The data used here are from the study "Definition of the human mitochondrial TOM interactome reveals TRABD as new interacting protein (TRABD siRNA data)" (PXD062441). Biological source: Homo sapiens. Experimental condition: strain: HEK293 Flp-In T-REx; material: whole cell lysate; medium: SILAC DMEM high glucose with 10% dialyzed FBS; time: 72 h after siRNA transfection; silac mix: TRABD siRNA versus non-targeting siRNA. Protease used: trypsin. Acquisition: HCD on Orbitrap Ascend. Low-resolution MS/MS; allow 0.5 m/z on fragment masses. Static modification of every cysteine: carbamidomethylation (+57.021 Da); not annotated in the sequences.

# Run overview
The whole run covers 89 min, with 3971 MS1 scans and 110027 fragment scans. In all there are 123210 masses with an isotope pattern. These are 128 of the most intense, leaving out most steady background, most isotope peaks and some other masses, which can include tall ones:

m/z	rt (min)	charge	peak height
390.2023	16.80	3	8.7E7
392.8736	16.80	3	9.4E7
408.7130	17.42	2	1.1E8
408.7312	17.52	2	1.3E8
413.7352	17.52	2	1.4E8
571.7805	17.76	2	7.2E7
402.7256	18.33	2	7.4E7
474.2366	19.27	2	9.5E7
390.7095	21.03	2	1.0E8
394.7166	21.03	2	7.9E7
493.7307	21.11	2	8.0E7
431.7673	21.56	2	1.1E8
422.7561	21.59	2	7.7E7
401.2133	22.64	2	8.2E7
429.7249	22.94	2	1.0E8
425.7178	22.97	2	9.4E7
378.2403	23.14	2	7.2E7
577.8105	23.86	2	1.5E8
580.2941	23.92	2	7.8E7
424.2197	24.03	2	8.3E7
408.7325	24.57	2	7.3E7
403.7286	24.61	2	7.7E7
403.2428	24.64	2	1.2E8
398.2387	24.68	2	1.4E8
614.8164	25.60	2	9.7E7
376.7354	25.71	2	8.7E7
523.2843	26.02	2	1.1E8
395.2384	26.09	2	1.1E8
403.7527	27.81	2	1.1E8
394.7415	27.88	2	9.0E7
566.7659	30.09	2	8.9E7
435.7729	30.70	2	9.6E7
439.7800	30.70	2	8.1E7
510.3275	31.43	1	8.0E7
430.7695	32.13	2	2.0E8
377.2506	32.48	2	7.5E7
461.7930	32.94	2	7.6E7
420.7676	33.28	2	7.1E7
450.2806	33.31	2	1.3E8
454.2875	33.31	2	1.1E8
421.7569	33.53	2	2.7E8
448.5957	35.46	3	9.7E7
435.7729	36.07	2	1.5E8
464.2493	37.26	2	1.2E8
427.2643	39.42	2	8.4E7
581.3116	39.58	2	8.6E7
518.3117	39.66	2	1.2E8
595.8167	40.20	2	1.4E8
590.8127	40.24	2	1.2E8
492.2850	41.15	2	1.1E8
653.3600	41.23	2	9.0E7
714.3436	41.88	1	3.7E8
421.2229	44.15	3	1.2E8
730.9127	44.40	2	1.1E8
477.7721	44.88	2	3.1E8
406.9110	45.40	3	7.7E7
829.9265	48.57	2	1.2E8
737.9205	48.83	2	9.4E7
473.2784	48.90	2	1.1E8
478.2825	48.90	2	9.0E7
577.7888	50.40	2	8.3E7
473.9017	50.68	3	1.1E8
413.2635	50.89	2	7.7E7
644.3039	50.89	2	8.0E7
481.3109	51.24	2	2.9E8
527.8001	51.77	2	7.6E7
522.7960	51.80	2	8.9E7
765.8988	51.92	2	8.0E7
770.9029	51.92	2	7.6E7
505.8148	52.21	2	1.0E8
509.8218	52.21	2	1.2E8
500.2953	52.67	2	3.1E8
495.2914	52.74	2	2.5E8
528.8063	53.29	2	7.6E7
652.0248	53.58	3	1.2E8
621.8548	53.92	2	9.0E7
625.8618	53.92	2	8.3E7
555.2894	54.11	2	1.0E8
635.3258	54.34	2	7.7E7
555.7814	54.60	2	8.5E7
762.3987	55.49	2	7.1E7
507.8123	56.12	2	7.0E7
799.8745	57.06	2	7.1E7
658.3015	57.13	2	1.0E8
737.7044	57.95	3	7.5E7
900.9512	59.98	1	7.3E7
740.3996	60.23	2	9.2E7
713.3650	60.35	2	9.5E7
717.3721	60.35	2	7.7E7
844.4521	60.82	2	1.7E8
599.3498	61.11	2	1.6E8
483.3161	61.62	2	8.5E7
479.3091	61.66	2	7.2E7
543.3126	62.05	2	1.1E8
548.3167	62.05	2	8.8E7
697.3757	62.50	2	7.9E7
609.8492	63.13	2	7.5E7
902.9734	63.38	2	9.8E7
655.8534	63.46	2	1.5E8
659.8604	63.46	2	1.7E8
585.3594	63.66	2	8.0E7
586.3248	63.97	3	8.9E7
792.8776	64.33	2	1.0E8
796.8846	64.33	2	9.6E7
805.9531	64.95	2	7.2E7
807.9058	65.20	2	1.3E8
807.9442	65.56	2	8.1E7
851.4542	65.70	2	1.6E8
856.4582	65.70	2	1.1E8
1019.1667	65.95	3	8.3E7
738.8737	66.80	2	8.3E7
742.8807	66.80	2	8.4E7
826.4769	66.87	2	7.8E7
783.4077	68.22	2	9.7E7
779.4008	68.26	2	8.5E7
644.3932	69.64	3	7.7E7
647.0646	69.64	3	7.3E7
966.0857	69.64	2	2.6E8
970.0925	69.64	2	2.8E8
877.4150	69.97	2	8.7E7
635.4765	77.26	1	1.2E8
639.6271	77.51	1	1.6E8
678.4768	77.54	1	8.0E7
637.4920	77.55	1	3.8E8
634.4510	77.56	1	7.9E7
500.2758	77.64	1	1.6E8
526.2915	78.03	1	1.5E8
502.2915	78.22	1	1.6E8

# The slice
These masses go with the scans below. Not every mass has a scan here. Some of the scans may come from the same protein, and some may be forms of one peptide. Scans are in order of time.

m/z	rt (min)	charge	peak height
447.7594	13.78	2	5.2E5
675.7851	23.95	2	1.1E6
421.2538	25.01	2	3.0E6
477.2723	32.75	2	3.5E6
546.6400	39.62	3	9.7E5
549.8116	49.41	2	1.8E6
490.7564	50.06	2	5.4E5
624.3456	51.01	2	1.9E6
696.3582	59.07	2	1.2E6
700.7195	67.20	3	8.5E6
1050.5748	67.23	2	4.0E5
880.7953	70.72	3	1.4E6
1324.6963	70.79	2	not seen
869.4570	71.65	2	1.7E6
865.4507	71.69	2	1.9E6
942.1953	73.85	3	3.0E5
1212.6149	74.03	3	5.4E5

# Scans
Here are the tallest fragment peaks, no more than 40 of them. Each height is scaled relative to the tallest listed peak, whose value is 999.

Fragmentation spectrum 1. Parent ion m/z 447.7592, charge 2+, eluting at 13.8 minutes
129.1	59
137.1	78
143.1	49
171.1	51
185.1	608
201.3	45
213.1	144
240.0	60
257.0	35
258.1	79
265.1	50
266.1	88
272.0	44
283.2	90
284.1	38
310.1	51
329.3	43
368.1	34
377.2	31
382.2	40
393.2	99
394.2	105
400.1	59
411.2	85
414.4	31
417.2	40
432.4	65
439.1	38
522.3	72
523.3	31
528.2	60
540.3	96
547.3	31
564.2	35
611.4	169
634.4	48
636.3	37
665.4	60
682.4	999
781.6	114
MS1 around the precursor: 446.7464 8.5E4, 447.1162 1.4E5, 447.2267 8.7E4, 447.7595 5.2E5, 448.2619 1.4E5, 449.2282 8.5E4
ID: LVAAEQQK(+8)
Match probability: 99%
Fragment assignments:
129.1	59	unknown
137.1	78	y1-H2O
143.1	49	unknown
171.1	51	unknown
185.1	608	a2
201.3	45	unknown
213.1	144	b2
240.0	60	unknown
257.0	35	unknown
258.1	79	unknown
265.1	50	y2-H2O
266.1	88	b3-H2O or y2-NH3
272.0	44	unknown
283.2	90	y2
284.1	38	unknown
310.1	51	unknown
329.3	43	unknown
368.1	34	unknown
377.2	31	unknown
382.2	40	unknown
393.2	99	y3-H2O
394.2	105	y3-NH3
400.1	59	unknown
411.2	85	y3
414.4	31	unknown
417.2	40	unknown
432.4	65	unknown
439.1	38	unknown
522.3	72	y4-H2O
523.3	31	unknown
528.2	60	unknown
540.3	96	y4
547.3	31	unknown
564.2	35	unknown
611.4	169	y5
634.4	48	unknown
636.3	37	unknown
665.4	60	y6-NH3
682.4	999	y6
781.6	114	y7

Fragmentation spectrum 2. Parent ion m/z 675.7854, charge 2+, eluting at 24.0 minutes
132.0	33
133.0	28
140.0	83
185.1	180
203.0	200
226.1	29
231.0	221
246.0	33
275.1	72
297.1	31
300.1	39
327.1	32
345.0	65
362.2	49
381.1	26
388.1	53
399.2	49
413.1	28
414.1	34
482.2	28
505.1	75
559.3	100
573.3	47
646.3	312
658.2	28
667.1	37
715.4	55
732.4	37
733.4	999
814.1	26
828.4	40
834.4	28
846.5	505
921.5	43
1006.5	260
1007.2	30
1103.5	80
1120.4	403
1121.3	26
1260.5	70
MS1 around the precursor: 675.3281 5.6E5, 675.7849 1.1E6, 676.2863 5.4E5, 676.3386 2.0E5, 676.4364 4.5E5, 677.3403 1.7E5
ID: TENCLSSCVDR(+10)
Match probability: 99%
Fragment assignments:
132.0	33	unknown
133.0	28	unknown
140.0	83	unknown
185.1	180	y1
203.0	200	a2
226.1	29	unknown
231.0	221	b2
246.0	33	unknown
275.1	72	unknown
297.1	31	unknown
300.1	39	y2
327.1	32	b3-H2O
345.0	65	b3
362.2	49	unknown
381.1	26	y3-H2O
388.1	53	unknown
399.2	49	y3
413.1	28	unknown
414.1	34	unknown
482.2	28	unknown
505.1	75	b4
559.3	100	y4
573.3	47	unknown
646.3	312	y5
658.2	28	unknown
667.1	37	unknown
715.4	55	y6-H2O
732.4	37	unknown
733.4	999	y6
814.1	26	unknown
828.4	40	y7-H2O
834.4	28	unknown
846.5	505	y7
921.5	43	unknown
1006.5	260	y8
1007.2	30	unknown
1103.5	80	y9-NH3
1120.4	403	y9
1121.3	26	y9 13C
1260.5	70	unknown

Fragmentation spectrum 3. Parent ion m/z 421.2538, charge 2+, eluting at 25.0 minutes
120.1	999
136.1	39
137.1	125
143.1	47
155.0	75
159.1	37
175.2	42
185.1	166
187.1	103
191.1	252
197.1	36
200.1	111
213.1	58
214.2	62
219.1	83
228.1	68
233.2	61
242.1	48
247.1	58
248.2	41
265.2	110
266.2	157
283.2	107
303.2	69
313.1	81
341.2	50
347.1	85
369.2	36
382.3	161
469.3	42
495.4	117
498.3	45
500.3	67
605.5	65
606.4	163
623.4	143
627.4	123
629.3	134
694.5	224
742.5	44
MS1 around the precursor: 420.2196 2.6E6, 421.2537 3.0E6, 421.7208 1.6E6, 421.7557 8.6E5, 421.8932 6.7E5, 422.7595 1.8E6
ID: FAQIVQK(+8)
Match probability: 99%
Fragment assignments:
120.1	999	unknown
136.1	39	unknown
137.1	125	y1-H2O
143.1	47	unknown
155.0	75	y1
159.1	37	unknown
175.2	42	unknown
185.1	166	unknown
187.1	103	unknown
191.1	252	a2
197.1	36	unknown
200.1	111	unknown
213.1	58	unknown
214.2	62	unknown
219.1	83	b2
228.1	68	unknown
233.2	61	unknown
242.1	48	unknown
247.1	58	unknown
248.2	41	unknown
265.2	110	y2-H2O
266.2	157	y2-NH3
283.2	107	y2
303.2	69	unknown
313.1	81	unknown
341.2	50	unknown
347.1	85	b3
369.2	36	unknown
382.3	161	y3
469.3	42	unknown
495.4	117	y4
498.3	45	unknown
500.3	67	unknown
605.5	65	y5-H2O
606.4	163	y5-NH3
623.4	143	y5
627.4	123	unknown
629.3	134	unknown
694.5	224	y6
742.5	44	unknown

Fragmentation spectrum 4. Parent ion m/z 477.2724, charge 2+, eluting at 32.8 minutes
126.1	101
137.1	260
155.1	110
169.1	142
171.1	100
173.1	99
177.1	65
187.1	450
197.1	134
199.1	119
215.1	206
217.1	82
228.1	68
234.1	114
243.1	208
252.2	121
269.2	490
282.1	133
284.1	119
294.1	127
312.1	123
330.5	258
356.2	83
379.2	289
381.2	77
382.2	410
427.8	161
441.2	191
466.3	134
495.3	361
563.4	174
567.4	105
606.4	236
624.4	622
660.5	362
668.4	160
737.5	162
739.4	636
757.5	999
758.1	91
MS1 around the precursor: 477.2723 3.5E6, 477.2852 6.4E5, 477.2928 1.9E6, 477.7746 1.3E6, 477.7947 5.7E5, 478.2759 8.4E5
ID: ESIEIINK(+8)
Match probability: 99%
Fragment assignments:
126.1	101	unknown
137.1	260	y1-H2O
155.1	110	y1
169.1	142	unknown
171.1	100	unknown
173.1	99	unknown
177.1	65	unknown
187.1	450	unknown
197.1	134	unknown
199.1	119	b2-H2O
215.1	206	unknown
217.1	82	b2
228.1	68	unknown
234.1	114	unknown
243.1	208	unknown
252.2	121	y2-NH3
269.2	490	y2
282.1	133	unknown
284.1	119	unknown
294.1	127	unknown
312.1	123	b3-H2O
330.5	258	unknown
356.2	83	unknown
379.2	289	unknown
381.2	77	unknown
382.2	410	y3
427.8	161	unknown
441.2	191	b4-H2O
466.3	134	unknown
495.3	361	y4
563.4	174	unknown
567.4	105	unknown
606.4	236	y5-H2O
624.4	622	y5
660.5	362	unknown
668.4	160	unknown
737.5	162	y6
739.4	636	unknown
757.5	999	unknown
758.1	91	unknown

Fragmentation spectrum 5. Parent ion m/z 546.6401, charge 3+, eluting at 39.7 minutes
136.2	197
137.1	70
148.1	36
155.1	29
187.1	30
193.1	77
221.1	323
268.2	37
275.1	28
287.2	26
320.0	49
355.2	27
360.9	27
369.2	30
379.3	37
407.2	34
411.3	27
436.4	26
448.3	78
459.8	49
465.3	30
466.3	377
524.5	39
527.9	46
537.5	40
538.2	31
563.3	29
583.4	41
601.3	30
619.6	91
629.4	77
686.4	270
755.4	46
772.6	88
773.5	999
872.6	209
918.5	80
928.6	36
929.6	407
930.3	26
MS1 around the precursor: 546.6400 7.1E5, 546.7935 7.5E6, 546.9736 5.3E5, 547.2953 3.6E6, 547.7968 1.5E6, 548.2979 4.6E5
ID: DNGLLAK(+8)PTHGDIIR(+10)
Match probability: 75%
Fragment assignments:
136.2	197	unknown
137.1	70	unknown
148.1	36	unknown
155.1	29	unknown
187.1	30	unknown
193.1	77	unknown
221.1	323	unknown
268.2	37	unknown
275.1	28	unknown
287.2	26	b3
320.0	49	unknown
355.2	27	unknown
360.9	27	unknown
369.2	30	unknown
379.3	37	unknown
407.2	34	unknown
411.3	27	unknown
436.4	26	unknown
448.3	78	unknown
459.8	49	unknown
465.3	30	unknown
466.3	377	unknown
524.5	39	unknown
527.9	46	y9^2+
537.5	40	unknown
538.2	31	unknown
563.3	29	y10^2+
583.4	41	y5
601.3	30	unknown
619.6	91	y11^2+
629.4	77	unknown
686.4	270	unknown
755.4	46	unknown
772.6	88	unknown
773.5	999	unknown
872.6	209	unknown
918.5	80	unknown
928.6	36	unknown
929.6	407	unknown
930.3	26	unknown

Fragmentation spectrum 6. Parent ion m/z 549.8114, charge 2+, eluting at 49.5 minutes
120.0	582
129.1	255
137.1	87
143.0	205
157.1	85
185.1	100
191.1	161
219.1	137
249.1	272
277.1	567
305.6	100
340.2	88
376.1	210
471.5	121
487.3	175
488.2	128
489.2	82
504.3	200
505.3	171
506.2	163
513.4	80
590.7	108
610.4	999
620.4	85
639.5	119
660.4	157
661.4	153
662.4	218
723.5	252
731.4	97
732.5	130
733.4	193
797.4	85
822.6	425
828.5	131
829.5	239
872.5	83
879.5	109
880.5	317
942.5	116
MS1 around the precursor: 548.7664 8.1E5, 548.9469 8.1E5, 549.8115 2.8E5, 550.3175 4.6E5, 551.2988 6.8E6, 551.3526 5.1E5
ID: FEVIPQSIR(+10)
Match probability: 99%
Fragment assignments:
120.0	582	unknown
129.1	255	unknown
137.1	87	unknown
143.0	205	unknown
157.1	85	unknown
185.1	100	y1
191.1	161	unknown
219.1	137	unknown
249.1	272	a2
277.1	567	b2
305.6	100	y5^2+
340.2	88	unknown
376.1	210	b3
471.5	121	unknown
487.3	175	unknown
488.2	128	unknown
489.2	82	unknown
504.3	200	unknown
505.3	171	unknown
506.2	163	unknown
513.4	80	y4
590.7	108	unknown
610.4	999	y5
620.4	85	unknown
639.5	119	unknown
660.4	157	unknown
661.4	153	unknown
662.4	218	unknown
723.5	252	y6
731.4	97	unknown
732.5	130	unknown
733.4	193	unknown
797.4	85	unknown
822.6	425	y7
828.5	131	unknown
829.5	239	unknown
872.5	83	unknown
879.5	109	unknown
880.5	317	unknown
942.5	116	unknown

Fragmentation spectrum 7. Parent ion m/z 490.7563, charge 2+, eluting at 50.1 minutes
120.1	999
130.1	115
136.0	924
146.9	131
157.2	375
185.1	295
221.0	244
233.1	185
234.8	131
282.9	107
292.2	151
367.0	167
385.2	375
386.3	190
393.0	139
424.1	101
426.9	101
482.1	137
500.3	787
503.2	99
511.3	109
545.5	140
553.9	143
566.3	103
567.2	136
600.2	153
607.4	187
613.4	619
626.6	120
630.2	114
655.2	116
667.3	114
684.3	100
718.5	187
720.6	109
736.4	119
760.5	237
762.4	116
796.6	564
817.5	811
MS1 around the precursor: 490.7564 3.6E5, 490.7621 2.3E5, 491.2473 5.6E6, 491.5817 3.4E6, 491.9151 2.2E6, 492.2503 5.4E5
ID: YGFIDLSR(+10)
Match probability: 99%
Fragment assignments:
120.1	999	immonium F
130.1	115	unknown
136.0	924	unknown
146.9	131	unknown
157.2	375	unknown
185.1	295	y1
221.0	244	b2
233.1	185	unknown
234.8	131	unknown
282.9	107	unknown
292.2	151	unknown
367.0	167	unknown
385.2	375	y3
386.3	190	unknown
393.0	139	unknown
424.1	101	unknown
426.9	101	unknown
482.1	137	unknown
500.3	787	y4
503.2	99	unknown
511.3	109	unknown
545.5	140	unknown
553.9	143	unknown
566.3	103	unknown
567.2	136	unknown
600.2	153	unknown
607.4	187	unknown
613.4	619	y5
626.6	120	unknown
630.2	114	unknown
655.2	116	unknown
667.3	114	unknown
684.3	100	unknown
718.5	187	unknown
720.6	109	unknown
736.4	119	unknown
760.5	237	y6
762.4	116	unknown
796.6	564	b7
817.5	811	y7

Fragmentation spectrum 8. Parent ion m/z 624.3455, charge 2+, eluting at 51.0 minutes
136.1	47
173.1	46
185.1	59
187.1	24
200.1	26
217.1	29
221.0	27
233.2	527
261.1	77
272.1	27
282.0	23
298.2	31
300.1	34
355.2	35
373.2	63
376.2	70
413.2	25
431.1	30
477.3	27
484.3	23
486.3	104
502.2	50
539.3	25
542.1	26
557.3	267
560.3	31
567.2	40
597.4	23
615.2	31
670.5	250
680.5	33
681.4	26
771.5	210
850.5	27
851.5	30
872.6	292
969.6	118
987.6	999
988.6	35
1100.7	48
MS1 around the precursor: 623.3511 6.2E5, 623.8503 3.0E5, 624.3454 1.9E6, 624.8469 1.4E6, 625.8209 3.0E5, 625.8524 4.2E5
ID: FIDTTLAITSR(+10)
Match probability: 99%
Fragment assignments:
136.1	47	unknown
173.1	46	unknown
185.1	59	y1
187.1	24	unknown
200.1	26	unknown
217.1	29	unknown
221.0	27	unknown
233.2	527	a2
261.1	77	b2
272.1	27	y2
282.0	23	unknown
298.2	31	unknown
300.1	34	unknown
355.2	35	y3-H2O
373.2	63	y3
376.2	70	b3
413.2	25	unknown
431.1	30	unknown
477.3	27	b4
484.3	23	unknown
486.3	104	y4
502.2	50	unknown
539.3	25	y5-H2O
542.1	26	unknown
557.3	267	y5
560.3	31	b5-H2O
567.2	40	unknown
597.4	23	unknown
615.2	31	unknown
670.5	250	y6
680.5	33	unknown
681.4	26	unknown
771.5	210	y7
850.5	27	unknown
851.5	30	unknown
872.6	292	y8
969.6	118	y9-H2O
987.6	999	y9
988.6	35	y9 13C
1100.7	48	y10

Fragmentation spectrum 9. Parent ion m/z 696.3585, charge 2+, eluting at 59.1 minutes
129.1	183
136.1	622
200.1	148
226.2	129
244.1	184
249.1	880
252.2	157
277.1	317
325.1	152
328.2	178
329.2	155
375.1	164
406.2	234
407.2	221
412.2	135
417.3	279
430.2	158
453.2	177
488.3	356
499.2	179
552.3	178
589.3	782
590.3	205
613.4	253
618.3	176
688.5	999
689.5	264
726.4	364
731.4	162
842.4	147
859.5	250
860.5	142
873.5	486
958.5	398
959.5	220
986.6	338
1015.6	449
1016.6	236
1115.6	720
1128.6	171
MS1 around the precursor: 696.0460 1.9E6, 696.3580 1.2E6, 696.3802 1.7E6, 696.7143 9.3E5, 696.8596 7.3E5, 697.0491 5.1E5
ID: YIELFLNSCPK(+8)
Match probability: 99%
Fragment assignments:
129.1	183	unknown
136.1	622	unknown
200.1	148	unknown
226.2	129	unknown
244.1	184	unknown
249.1	880	a2
252.2	157	y2
277.1	317	b2
325.1	152	unknown
328.2	178	unknown
329.2	155	unknown
375.1	164	unknown
406.2	234	b3
407.2	221	unknown
412.2	135	y3
417.3	279	unknown
430.2	158	unknown
453.2	177	unknown
488.3	356	unknown
499.2	179	y4
552.3	178	unknown
589.3	782	unknown
590.3	205	unknown
613.4	253	y5
618.3	176	unknown
688.5	999	unknown
689.5	264	unknown
726.4	364	y6
731.4	162	unknown
842.4	147	unknown
859.5	250	unknown
860.5	142	unknown
873.5	486	y7
958.5	398	unknown
959.5	220	unknown
986.6	338	y8
1015.6	449	unknown
1016.6	236	unknown
1115.6	720	y9
1128.6	171	unknown

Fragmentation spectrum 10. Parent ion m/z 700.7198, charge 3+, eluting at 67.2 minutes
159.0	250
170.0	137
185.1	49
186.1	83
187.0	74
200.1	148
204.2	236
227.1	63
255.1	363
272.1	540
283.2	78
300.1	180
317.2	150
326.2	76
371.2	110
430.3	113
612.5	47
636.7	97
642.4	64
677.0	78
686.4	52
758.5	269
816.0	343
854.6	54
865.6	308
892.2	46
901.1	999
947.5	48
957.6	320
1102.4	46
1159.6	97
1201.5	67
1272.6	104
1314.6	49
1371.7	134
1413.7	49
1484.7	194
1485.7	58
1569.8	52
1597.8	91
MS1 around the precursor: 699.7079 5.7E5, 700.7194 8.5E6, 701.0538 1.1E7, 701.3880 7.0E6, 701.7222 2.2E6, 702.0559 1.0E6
ID: WLAVDYENVRPDIVLLGK
Match probability: 99%
Fragment assignments:
159.0	250	unknown
170.0	137	unknown
185.1	49	unknown
186.1	83	y2-H2O or b3^2+
187.0	74	unknown
200.1	148	unknown
204.2	236	y2
227.1	63	unknown
255.1	363	unknown
272.1	540	a2
283.2	78	unknown
300.1	180	b2
317.2	150	y3
326.2	76	unknown
371.2	110	b3
430.3	113	y4
612.5	47	y11^2+
636.7	97	unknown
642.4	64	y6
677.0	78	y12^2+
686.4	52	unknown
758.5	269	y13^2+
816.0	343	y14^2+
854.6	54	y8
865.6	308	y15^2+
892.2	46	y16-H2O^2+
901.1	999	y16^2+
947.5	48	unknown
957.6	320	y17^2+
1102.4	46	unknown
1159.6	97	unknown
1201.5	67	unknown
1272.6	104	unknown
1314.6	49	unknown
1371.7	134	unknown
1413.7	49	unknown
1484.7	194	unknown
1485.7	58	unknown
1569.8	52	unknown
1597.8	91	unknown

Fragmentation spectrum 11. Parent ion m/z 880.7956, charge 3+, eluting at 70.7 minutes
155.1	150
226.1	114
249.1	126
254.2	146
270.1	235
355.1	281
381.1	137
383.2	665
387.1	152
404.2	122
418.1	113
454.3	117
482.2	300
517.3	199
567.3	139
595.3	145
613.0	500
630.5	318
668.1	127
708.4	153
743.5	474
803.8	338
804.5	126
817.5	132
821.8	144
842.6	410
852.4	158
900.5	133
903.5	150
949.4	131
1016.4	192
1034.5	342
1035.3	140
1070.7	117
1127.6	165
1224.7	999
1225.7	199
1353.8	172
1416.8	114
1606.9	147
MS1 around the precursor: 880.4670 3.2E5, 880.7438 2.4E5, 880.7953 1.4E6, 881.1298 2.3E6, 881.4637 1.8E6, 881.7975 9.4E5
ID: ITFTGEADQAPGVEPGDIVLLLQEK
Match probability: 90%
Fragment assignments:
155.1	150	unknown
226.1	114	unknown
249.1	126	unknown
254.2	146	unknown
270.1	235	unknown
355.1	281	unknown
381.1	137	unknown
383.2	665	unknown
387.1	152	y3-NH3
404.2	122	y3
418.1	113	unknown
454.3	117	unknown
482.2	300	b9^2+
517.3	199	y4
567.3	139	unknown
595.3	145	unknown
613.0	500	y11^2+
630.5	318	y5
668.1	127	unknown
708.4	153	unknown
743.5	474	y6
803.8	338	y15^2+
804.5	126	unknown
817.5	132	unknown
821.8	144	unknown
842.6	410	y7
852.4	158	unknown
900.5	133	unknown
903.5	150	y17^2+
949.4	131	b19^2+
1016.4	192	unknown
1034.5	342	b10
1035.3	140	b10 13C
1070.7	117	y9
1127.6	165	y10
1224.7	999	y11
1225.7	199	y11 13C
1353.8	172	y12
1416.8	114	b14
1606.9	147	y15

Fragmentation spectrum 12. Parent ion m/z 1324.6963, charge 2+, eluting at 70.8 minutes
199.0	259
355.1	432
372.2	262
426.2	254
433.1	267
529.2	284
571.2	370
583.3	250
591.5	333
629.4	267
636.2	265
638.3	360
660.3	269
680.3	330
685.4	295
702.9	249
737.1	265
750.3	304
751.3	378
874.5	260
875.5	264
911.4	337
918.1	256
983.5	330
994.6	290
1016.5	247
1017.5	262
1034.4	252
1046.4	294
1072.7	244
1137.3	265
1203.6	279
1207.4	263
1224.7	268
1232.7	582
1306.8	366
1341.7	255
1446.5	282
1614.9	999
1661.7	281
Compared with scan 11, this peptide measures about 8.01 Da heavier. Shared peaks include that scan's b10. Shifted by that mass: scan 11's y5 to 638.3, y6 to 751.3, y11 to 1232.7, y15 to 1614.9.
ID: ITFTGEADQAPGVEPGDIVLLLQEK(+8)
Match probability: 60%
Fragment assignments:
199.0	259	unknown
355.1	432	unknown
372.2	262	unknown
426.2	254	unknown
433.1	267	unknown
529.2	284	unknown
571.2	370	unknown
583.3	250	unknown
591.5	333	unknown
629.4	267	unknown
636.2	265	unknown
638.3	360	y5
660.3	269	unknown
680.3	330	unknown
685.4	295	unknown
702.9	249	unknown
737.1	265	unknown
750.3	304	y14-H2O^2+
751.3	378	y6
874.5	260	unknown
875.5	264	unknown
911.4	337	unknown
918.1	256	unknown
983.5	330	unknown
994.6	290	unknown
1016.5	247	b10-H2O
1017.5	262	b10-NH3
1034.4	252	b10
1046.4	294	unknown
1072.7	244	unknown
1137.3	265	unknown
1203.6	279	unknown
1207.4	263	unknown
1224.7	268	unknown
1232.7	582	y11
1306.8	366	unknown
1341.7	255	unknown
1446.5	282	unknown
1614.9	999	y15
1661.7	281	unknown

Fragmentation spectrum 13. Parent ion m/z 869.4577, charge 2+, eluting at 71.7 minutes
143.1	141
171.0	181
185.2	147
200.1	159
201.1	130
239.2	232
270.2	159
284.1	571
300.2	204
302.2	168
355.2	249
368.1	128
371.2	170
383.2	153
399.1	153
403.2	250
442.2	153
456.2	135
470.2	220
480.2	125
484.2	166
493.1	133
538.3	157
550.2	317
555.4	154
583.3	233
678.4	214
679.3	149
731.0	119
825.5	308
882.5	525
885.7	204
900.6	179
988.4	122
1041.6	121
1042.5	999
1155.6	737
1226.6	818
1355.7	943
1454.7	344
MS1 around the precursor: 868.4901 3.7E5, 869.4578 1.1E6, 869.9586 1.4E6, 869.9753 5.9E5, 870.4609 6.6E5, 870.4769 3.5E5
ID: IGLVEALCGFQFTFK(+8)
Match probability: 99%
Fragment assignments:
143.1	141	a2
171.0	181	b2
185.2	147	unknown
200.1	159	unknown
201.1	130	unknown
239.2	232	unknown
270.2	159	unknown
284.1	571	b3 or y2-H2O
300.2	204	unknown
302.2	168	y2
355.2	249	a4
368.1	128	unknown
371.2	170	unknown
383.2	153	b4
399.1	153	unknown
403.2	250	y3
442.2	153	y7^2+
456.2	135	unknown
470.2	220	unknown
480.2	125	unknown
484.2	166	a5
493.1	133	unknown
538.3	157	unknown
550.2	317	y4
555.4	154	a6
583.3	233	b6
678.4	214	unknown
679.3	149	unknown
731.0	119	unknown
825.5	308	y6
882.5	525	y7
885.7	204	unknown
900.6	179	unknown
988.4	122	unknown
1041.6	121	unknown
1042.5	999	y8
1155.6	737	y9
1226.6	818	y10
1355.7	943	y11
1454.7	344	y12

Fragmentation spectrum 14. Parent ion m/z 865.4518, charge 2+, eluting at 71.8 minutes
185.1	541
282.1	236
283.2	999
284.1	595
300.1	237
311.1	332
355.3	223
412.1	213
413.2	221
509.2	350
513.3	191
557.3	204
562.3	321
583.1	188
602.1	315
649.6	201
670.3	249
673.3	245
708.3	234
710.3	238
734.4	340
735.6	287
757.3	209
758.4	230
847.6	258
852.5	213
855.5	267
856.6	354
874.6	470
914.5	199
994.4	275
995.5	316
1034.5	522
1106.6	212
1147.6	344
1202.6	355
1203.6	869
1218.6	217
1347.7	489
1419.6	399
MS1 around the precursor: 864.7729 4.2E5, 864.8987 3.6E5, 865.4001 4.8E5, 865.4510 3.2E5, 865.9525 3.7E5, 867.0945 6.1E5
Against scan 13, this peptide measures about 8.01 Da lighter. Shared peaks include scan 13's b6. Moved by the same mass: scan 13's y7 to 874.6, y8 to 1034.5, y9 to 1147.6, y10 to 1218.6, y11 to 1347.7.
ID: IGLVEALCGFQFTFK
Match probability: 99%
Fragment assignments:
185.1	541	unknown
282.1	236	unknown
283.2	999	unknown
284.1	595	unknown
300.1	237	unknown
311.1	332	unknown
355.3	223	a4
412.1	213	unknown
413.2	221	unknown
509.2	350	unknown
513.3	191	unknown
557.3	204	unknown
562.3	321	unknown
583.1	188	b6
602.1	315	unknown
649.6	201	unknown
670.3	249	y5
673.3	245	unknown
708.3	234	unknown
710.3	238	unknown
734.4	340	unknown
735.6	287	unknown
757.3	209	unknown
758.4	230	unknown
847.6	258	unknown
852.5	213	unknown
855.5	267	unknown
856.6	354	parent-H2O^2+
874.6	470	y7
914.5	199	unknown
994.4	275	unknown
995.5	316	unknown
1034.5	522	y8
1106.6	212	unknown
1147.6	344	y9
1202.6	355	unknown
1203.6	869	unknown
1218.6	217	y10
1347.7	489	y11
1419.6	399	unknown

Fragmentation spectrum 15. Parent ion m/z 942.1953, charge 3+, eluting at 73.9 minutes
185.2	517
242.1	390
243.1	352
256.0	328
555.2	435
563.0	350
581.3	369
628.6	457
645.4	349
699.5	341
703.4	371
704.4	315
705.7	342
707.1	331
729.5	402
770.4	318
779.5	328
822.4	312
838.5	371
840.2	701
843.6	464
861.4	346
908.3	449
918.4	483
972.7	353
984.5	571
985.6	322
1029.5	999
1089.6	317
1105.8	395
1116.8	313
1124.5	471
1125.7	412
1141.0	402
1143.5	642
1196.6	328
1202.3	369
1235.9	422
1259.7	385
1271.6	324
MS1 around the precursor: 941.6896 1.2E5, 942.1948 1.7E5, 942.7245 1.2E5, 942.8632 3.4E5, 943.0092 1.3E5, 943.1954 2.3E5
ID: VAIAALEVLEEENLAENADK(+8)LGIILR(+10)
Match probability: 90%
Fragment assignments:
185.2	517	y1
242.1	390	unknown
243.1	352	unknown
256.0	328	a3
555.2	435	unknown
563.0	350	unknown
581.3	369	y5
628.6	457	unknown
645.4	349	unknown
699.5	341	unknown
703.4	371	unknown
704.4	315	unknown
705.7	342	unknown
707.1	331	unknown
729.5	402	unknown
770.4	318	unknown
779.5	328	y14^2+
822.4	312	unknown
838.5	371	unknown
840.2	701	unknown
843.6	464	unknown
861.4	346	unknown
908.3	449	y16^2+
918.4	483	unknown
972.7	353	unknown
984.5	571	unknown
985.6	322	unknown
1029.5	999	y18^2+
1089.6	317	unknown
1105.8	395	unknown
1116.8	313	unknown
1124.5	471	unknown
1125.7	412	unknown
1141.0	402	unknown
1143.5	642	y20^2+
1196.6	328	unknown
1202.3	369	unknown
1235.9	422	y22^2+
1259.7	385	y11
1271.6	324	y23^2+

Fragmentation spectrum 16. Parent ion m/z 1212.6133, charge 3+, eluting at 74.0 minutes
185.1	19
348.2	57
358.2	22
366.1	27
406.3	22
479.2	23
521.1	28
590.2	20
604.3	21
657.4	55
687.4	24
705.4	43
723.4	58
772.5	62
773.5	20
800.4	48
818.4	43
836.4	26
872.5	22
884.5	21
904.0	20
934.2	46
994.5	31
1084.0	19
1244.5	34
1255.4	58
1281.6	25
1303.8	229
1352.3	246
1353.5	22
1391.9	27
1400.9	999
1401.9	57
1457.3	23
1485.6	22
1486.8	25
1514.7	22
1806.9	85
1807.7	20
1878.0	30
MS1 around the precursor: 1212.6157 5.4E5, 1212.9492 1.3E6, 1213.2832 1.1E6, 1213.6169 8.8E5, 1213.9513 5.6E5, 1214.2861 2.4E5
ID: TTYLEDLPPPPEYELAPSK(+8)LEEEVDDVFLIR(+10)
Match probability: 99%
Fragment assignments:
185.1	19	unknown
348.2	57	b3-H2O
358.2	22	unknown
366.1	27	b3
406.3	22	unknown
479.2	23	b4
521.1	28	unknown
590.2	20	b5-H2O
604.3	21	unknown
657.4	55	y5
687.4	24	y11^2+
705.4	43	b6-H2O
723.4	58	b6
772.5	62	y6
773.5	20	y6 13C
800.4	48	unknown
818.4	43	b7-H2O
836.4	26	b7
872.5	22	unknown
884.5	21	unknown
904.0	20	unknown
934.2	46	y24^3+
994.5	31	unknown
1084.0	19	unknown
1244.5	34	unknown
1255.4	58	y21^2+
1281.6	25	unknown
1303.8	229	y22^2+
1352.3	246	y23^2+
1353.5	22	unknown
1391.9	27	y24-H2O^2+
1400.9	999	y24^2+
1401.9	57	unknown
1457.3	23	y25^2+
1485.6	22	unknown
1486.8	25	y12
1514.7	22	y26^2+
1806.9	85	y15
1807.7	20	y15 13C
1878.0	30	y16

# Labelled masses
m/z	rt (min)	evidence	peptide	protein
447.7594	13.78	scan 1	LVAAEQQK(+8)	TIMM8B
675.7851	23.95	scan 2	TENCLSSCVDR(+10)	TIMM8B
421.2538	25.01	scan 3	FAQIVQK(+8)	TIMM8B
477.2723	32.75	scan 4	ESIEIINK(+8)	OAT
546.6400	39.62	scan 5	DNGLLAK(+8)PTHGDIIR(+10) (uncertain)	OAT, if the peptide is right
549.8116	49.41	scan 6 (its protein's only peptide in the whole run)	FEVIPQSIR(+10)	TM9SF4 (rests on one peptide)
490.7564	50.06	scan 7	YGFIDLSR(+10)	DPP9
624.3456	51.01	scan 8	FIDTTLAITSR(+10)	TIMM8B
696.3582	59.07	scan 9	YIELFLNSCPK(+8)	GRSF1
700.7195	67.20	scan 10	WLAVDYENVRPDIVLLGK	OAT
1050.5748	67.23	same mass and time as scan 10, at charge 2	WLAVDYENVRPDIVLLGK	OAT
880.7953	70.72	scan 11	ITFTGEADQAPGVEPGDIVLLLQEK	DNAJA2
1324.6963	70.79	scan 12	ITFTGEADQAPGVEPGDIVLLLQEK(+8) (uncertain)	DNAJA2, if the peptide is right
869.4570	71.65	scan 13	IGLVEALCGFQFTFK(+8)	DNAJA2
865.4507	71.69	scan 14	IGLVEALCGFQFTFK	DNAJA2
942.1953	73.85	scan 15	VAIAALEVLEEENLAENADK(+8)LGIILR(+10)	OAT
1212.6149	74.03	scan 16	TTYLEDLPPPPEYELAPSK(+8)LEEEVDDVFLIR(+10)	GRSF1

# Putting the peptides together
- Scans 1, 2, 3 and 8: 4 peptides of Mitochondrial import inner membrane translocase subunit Tim8 B (TIMM8B, Q9Y5J9). These scans cover residues 15-22 and 52-80 of its 83 residues.
- Scans 4, 10 and 15: 3 peptides of Ornithine aminotransferase, mitochondrial (OAT, P04181). These scans cover residues 275-292, 332-357 and 427-434 of its 439 residues. Scan 5 may belong here too.
- Scans 9 and 16: 2 peptides of G-rich sequence factor 1 (GRSF1, Q12849). These scans cover residues 123-153 and 468-478 of its 480 residues.
- Scans 11, 13 and 14: 2 peptides of DnaJ homolog subfamily A member 2 (DNAJA2, O60884). These scans cover residues 231-255 and 273-287 of its 412 residues. Scan 12 may belong here too.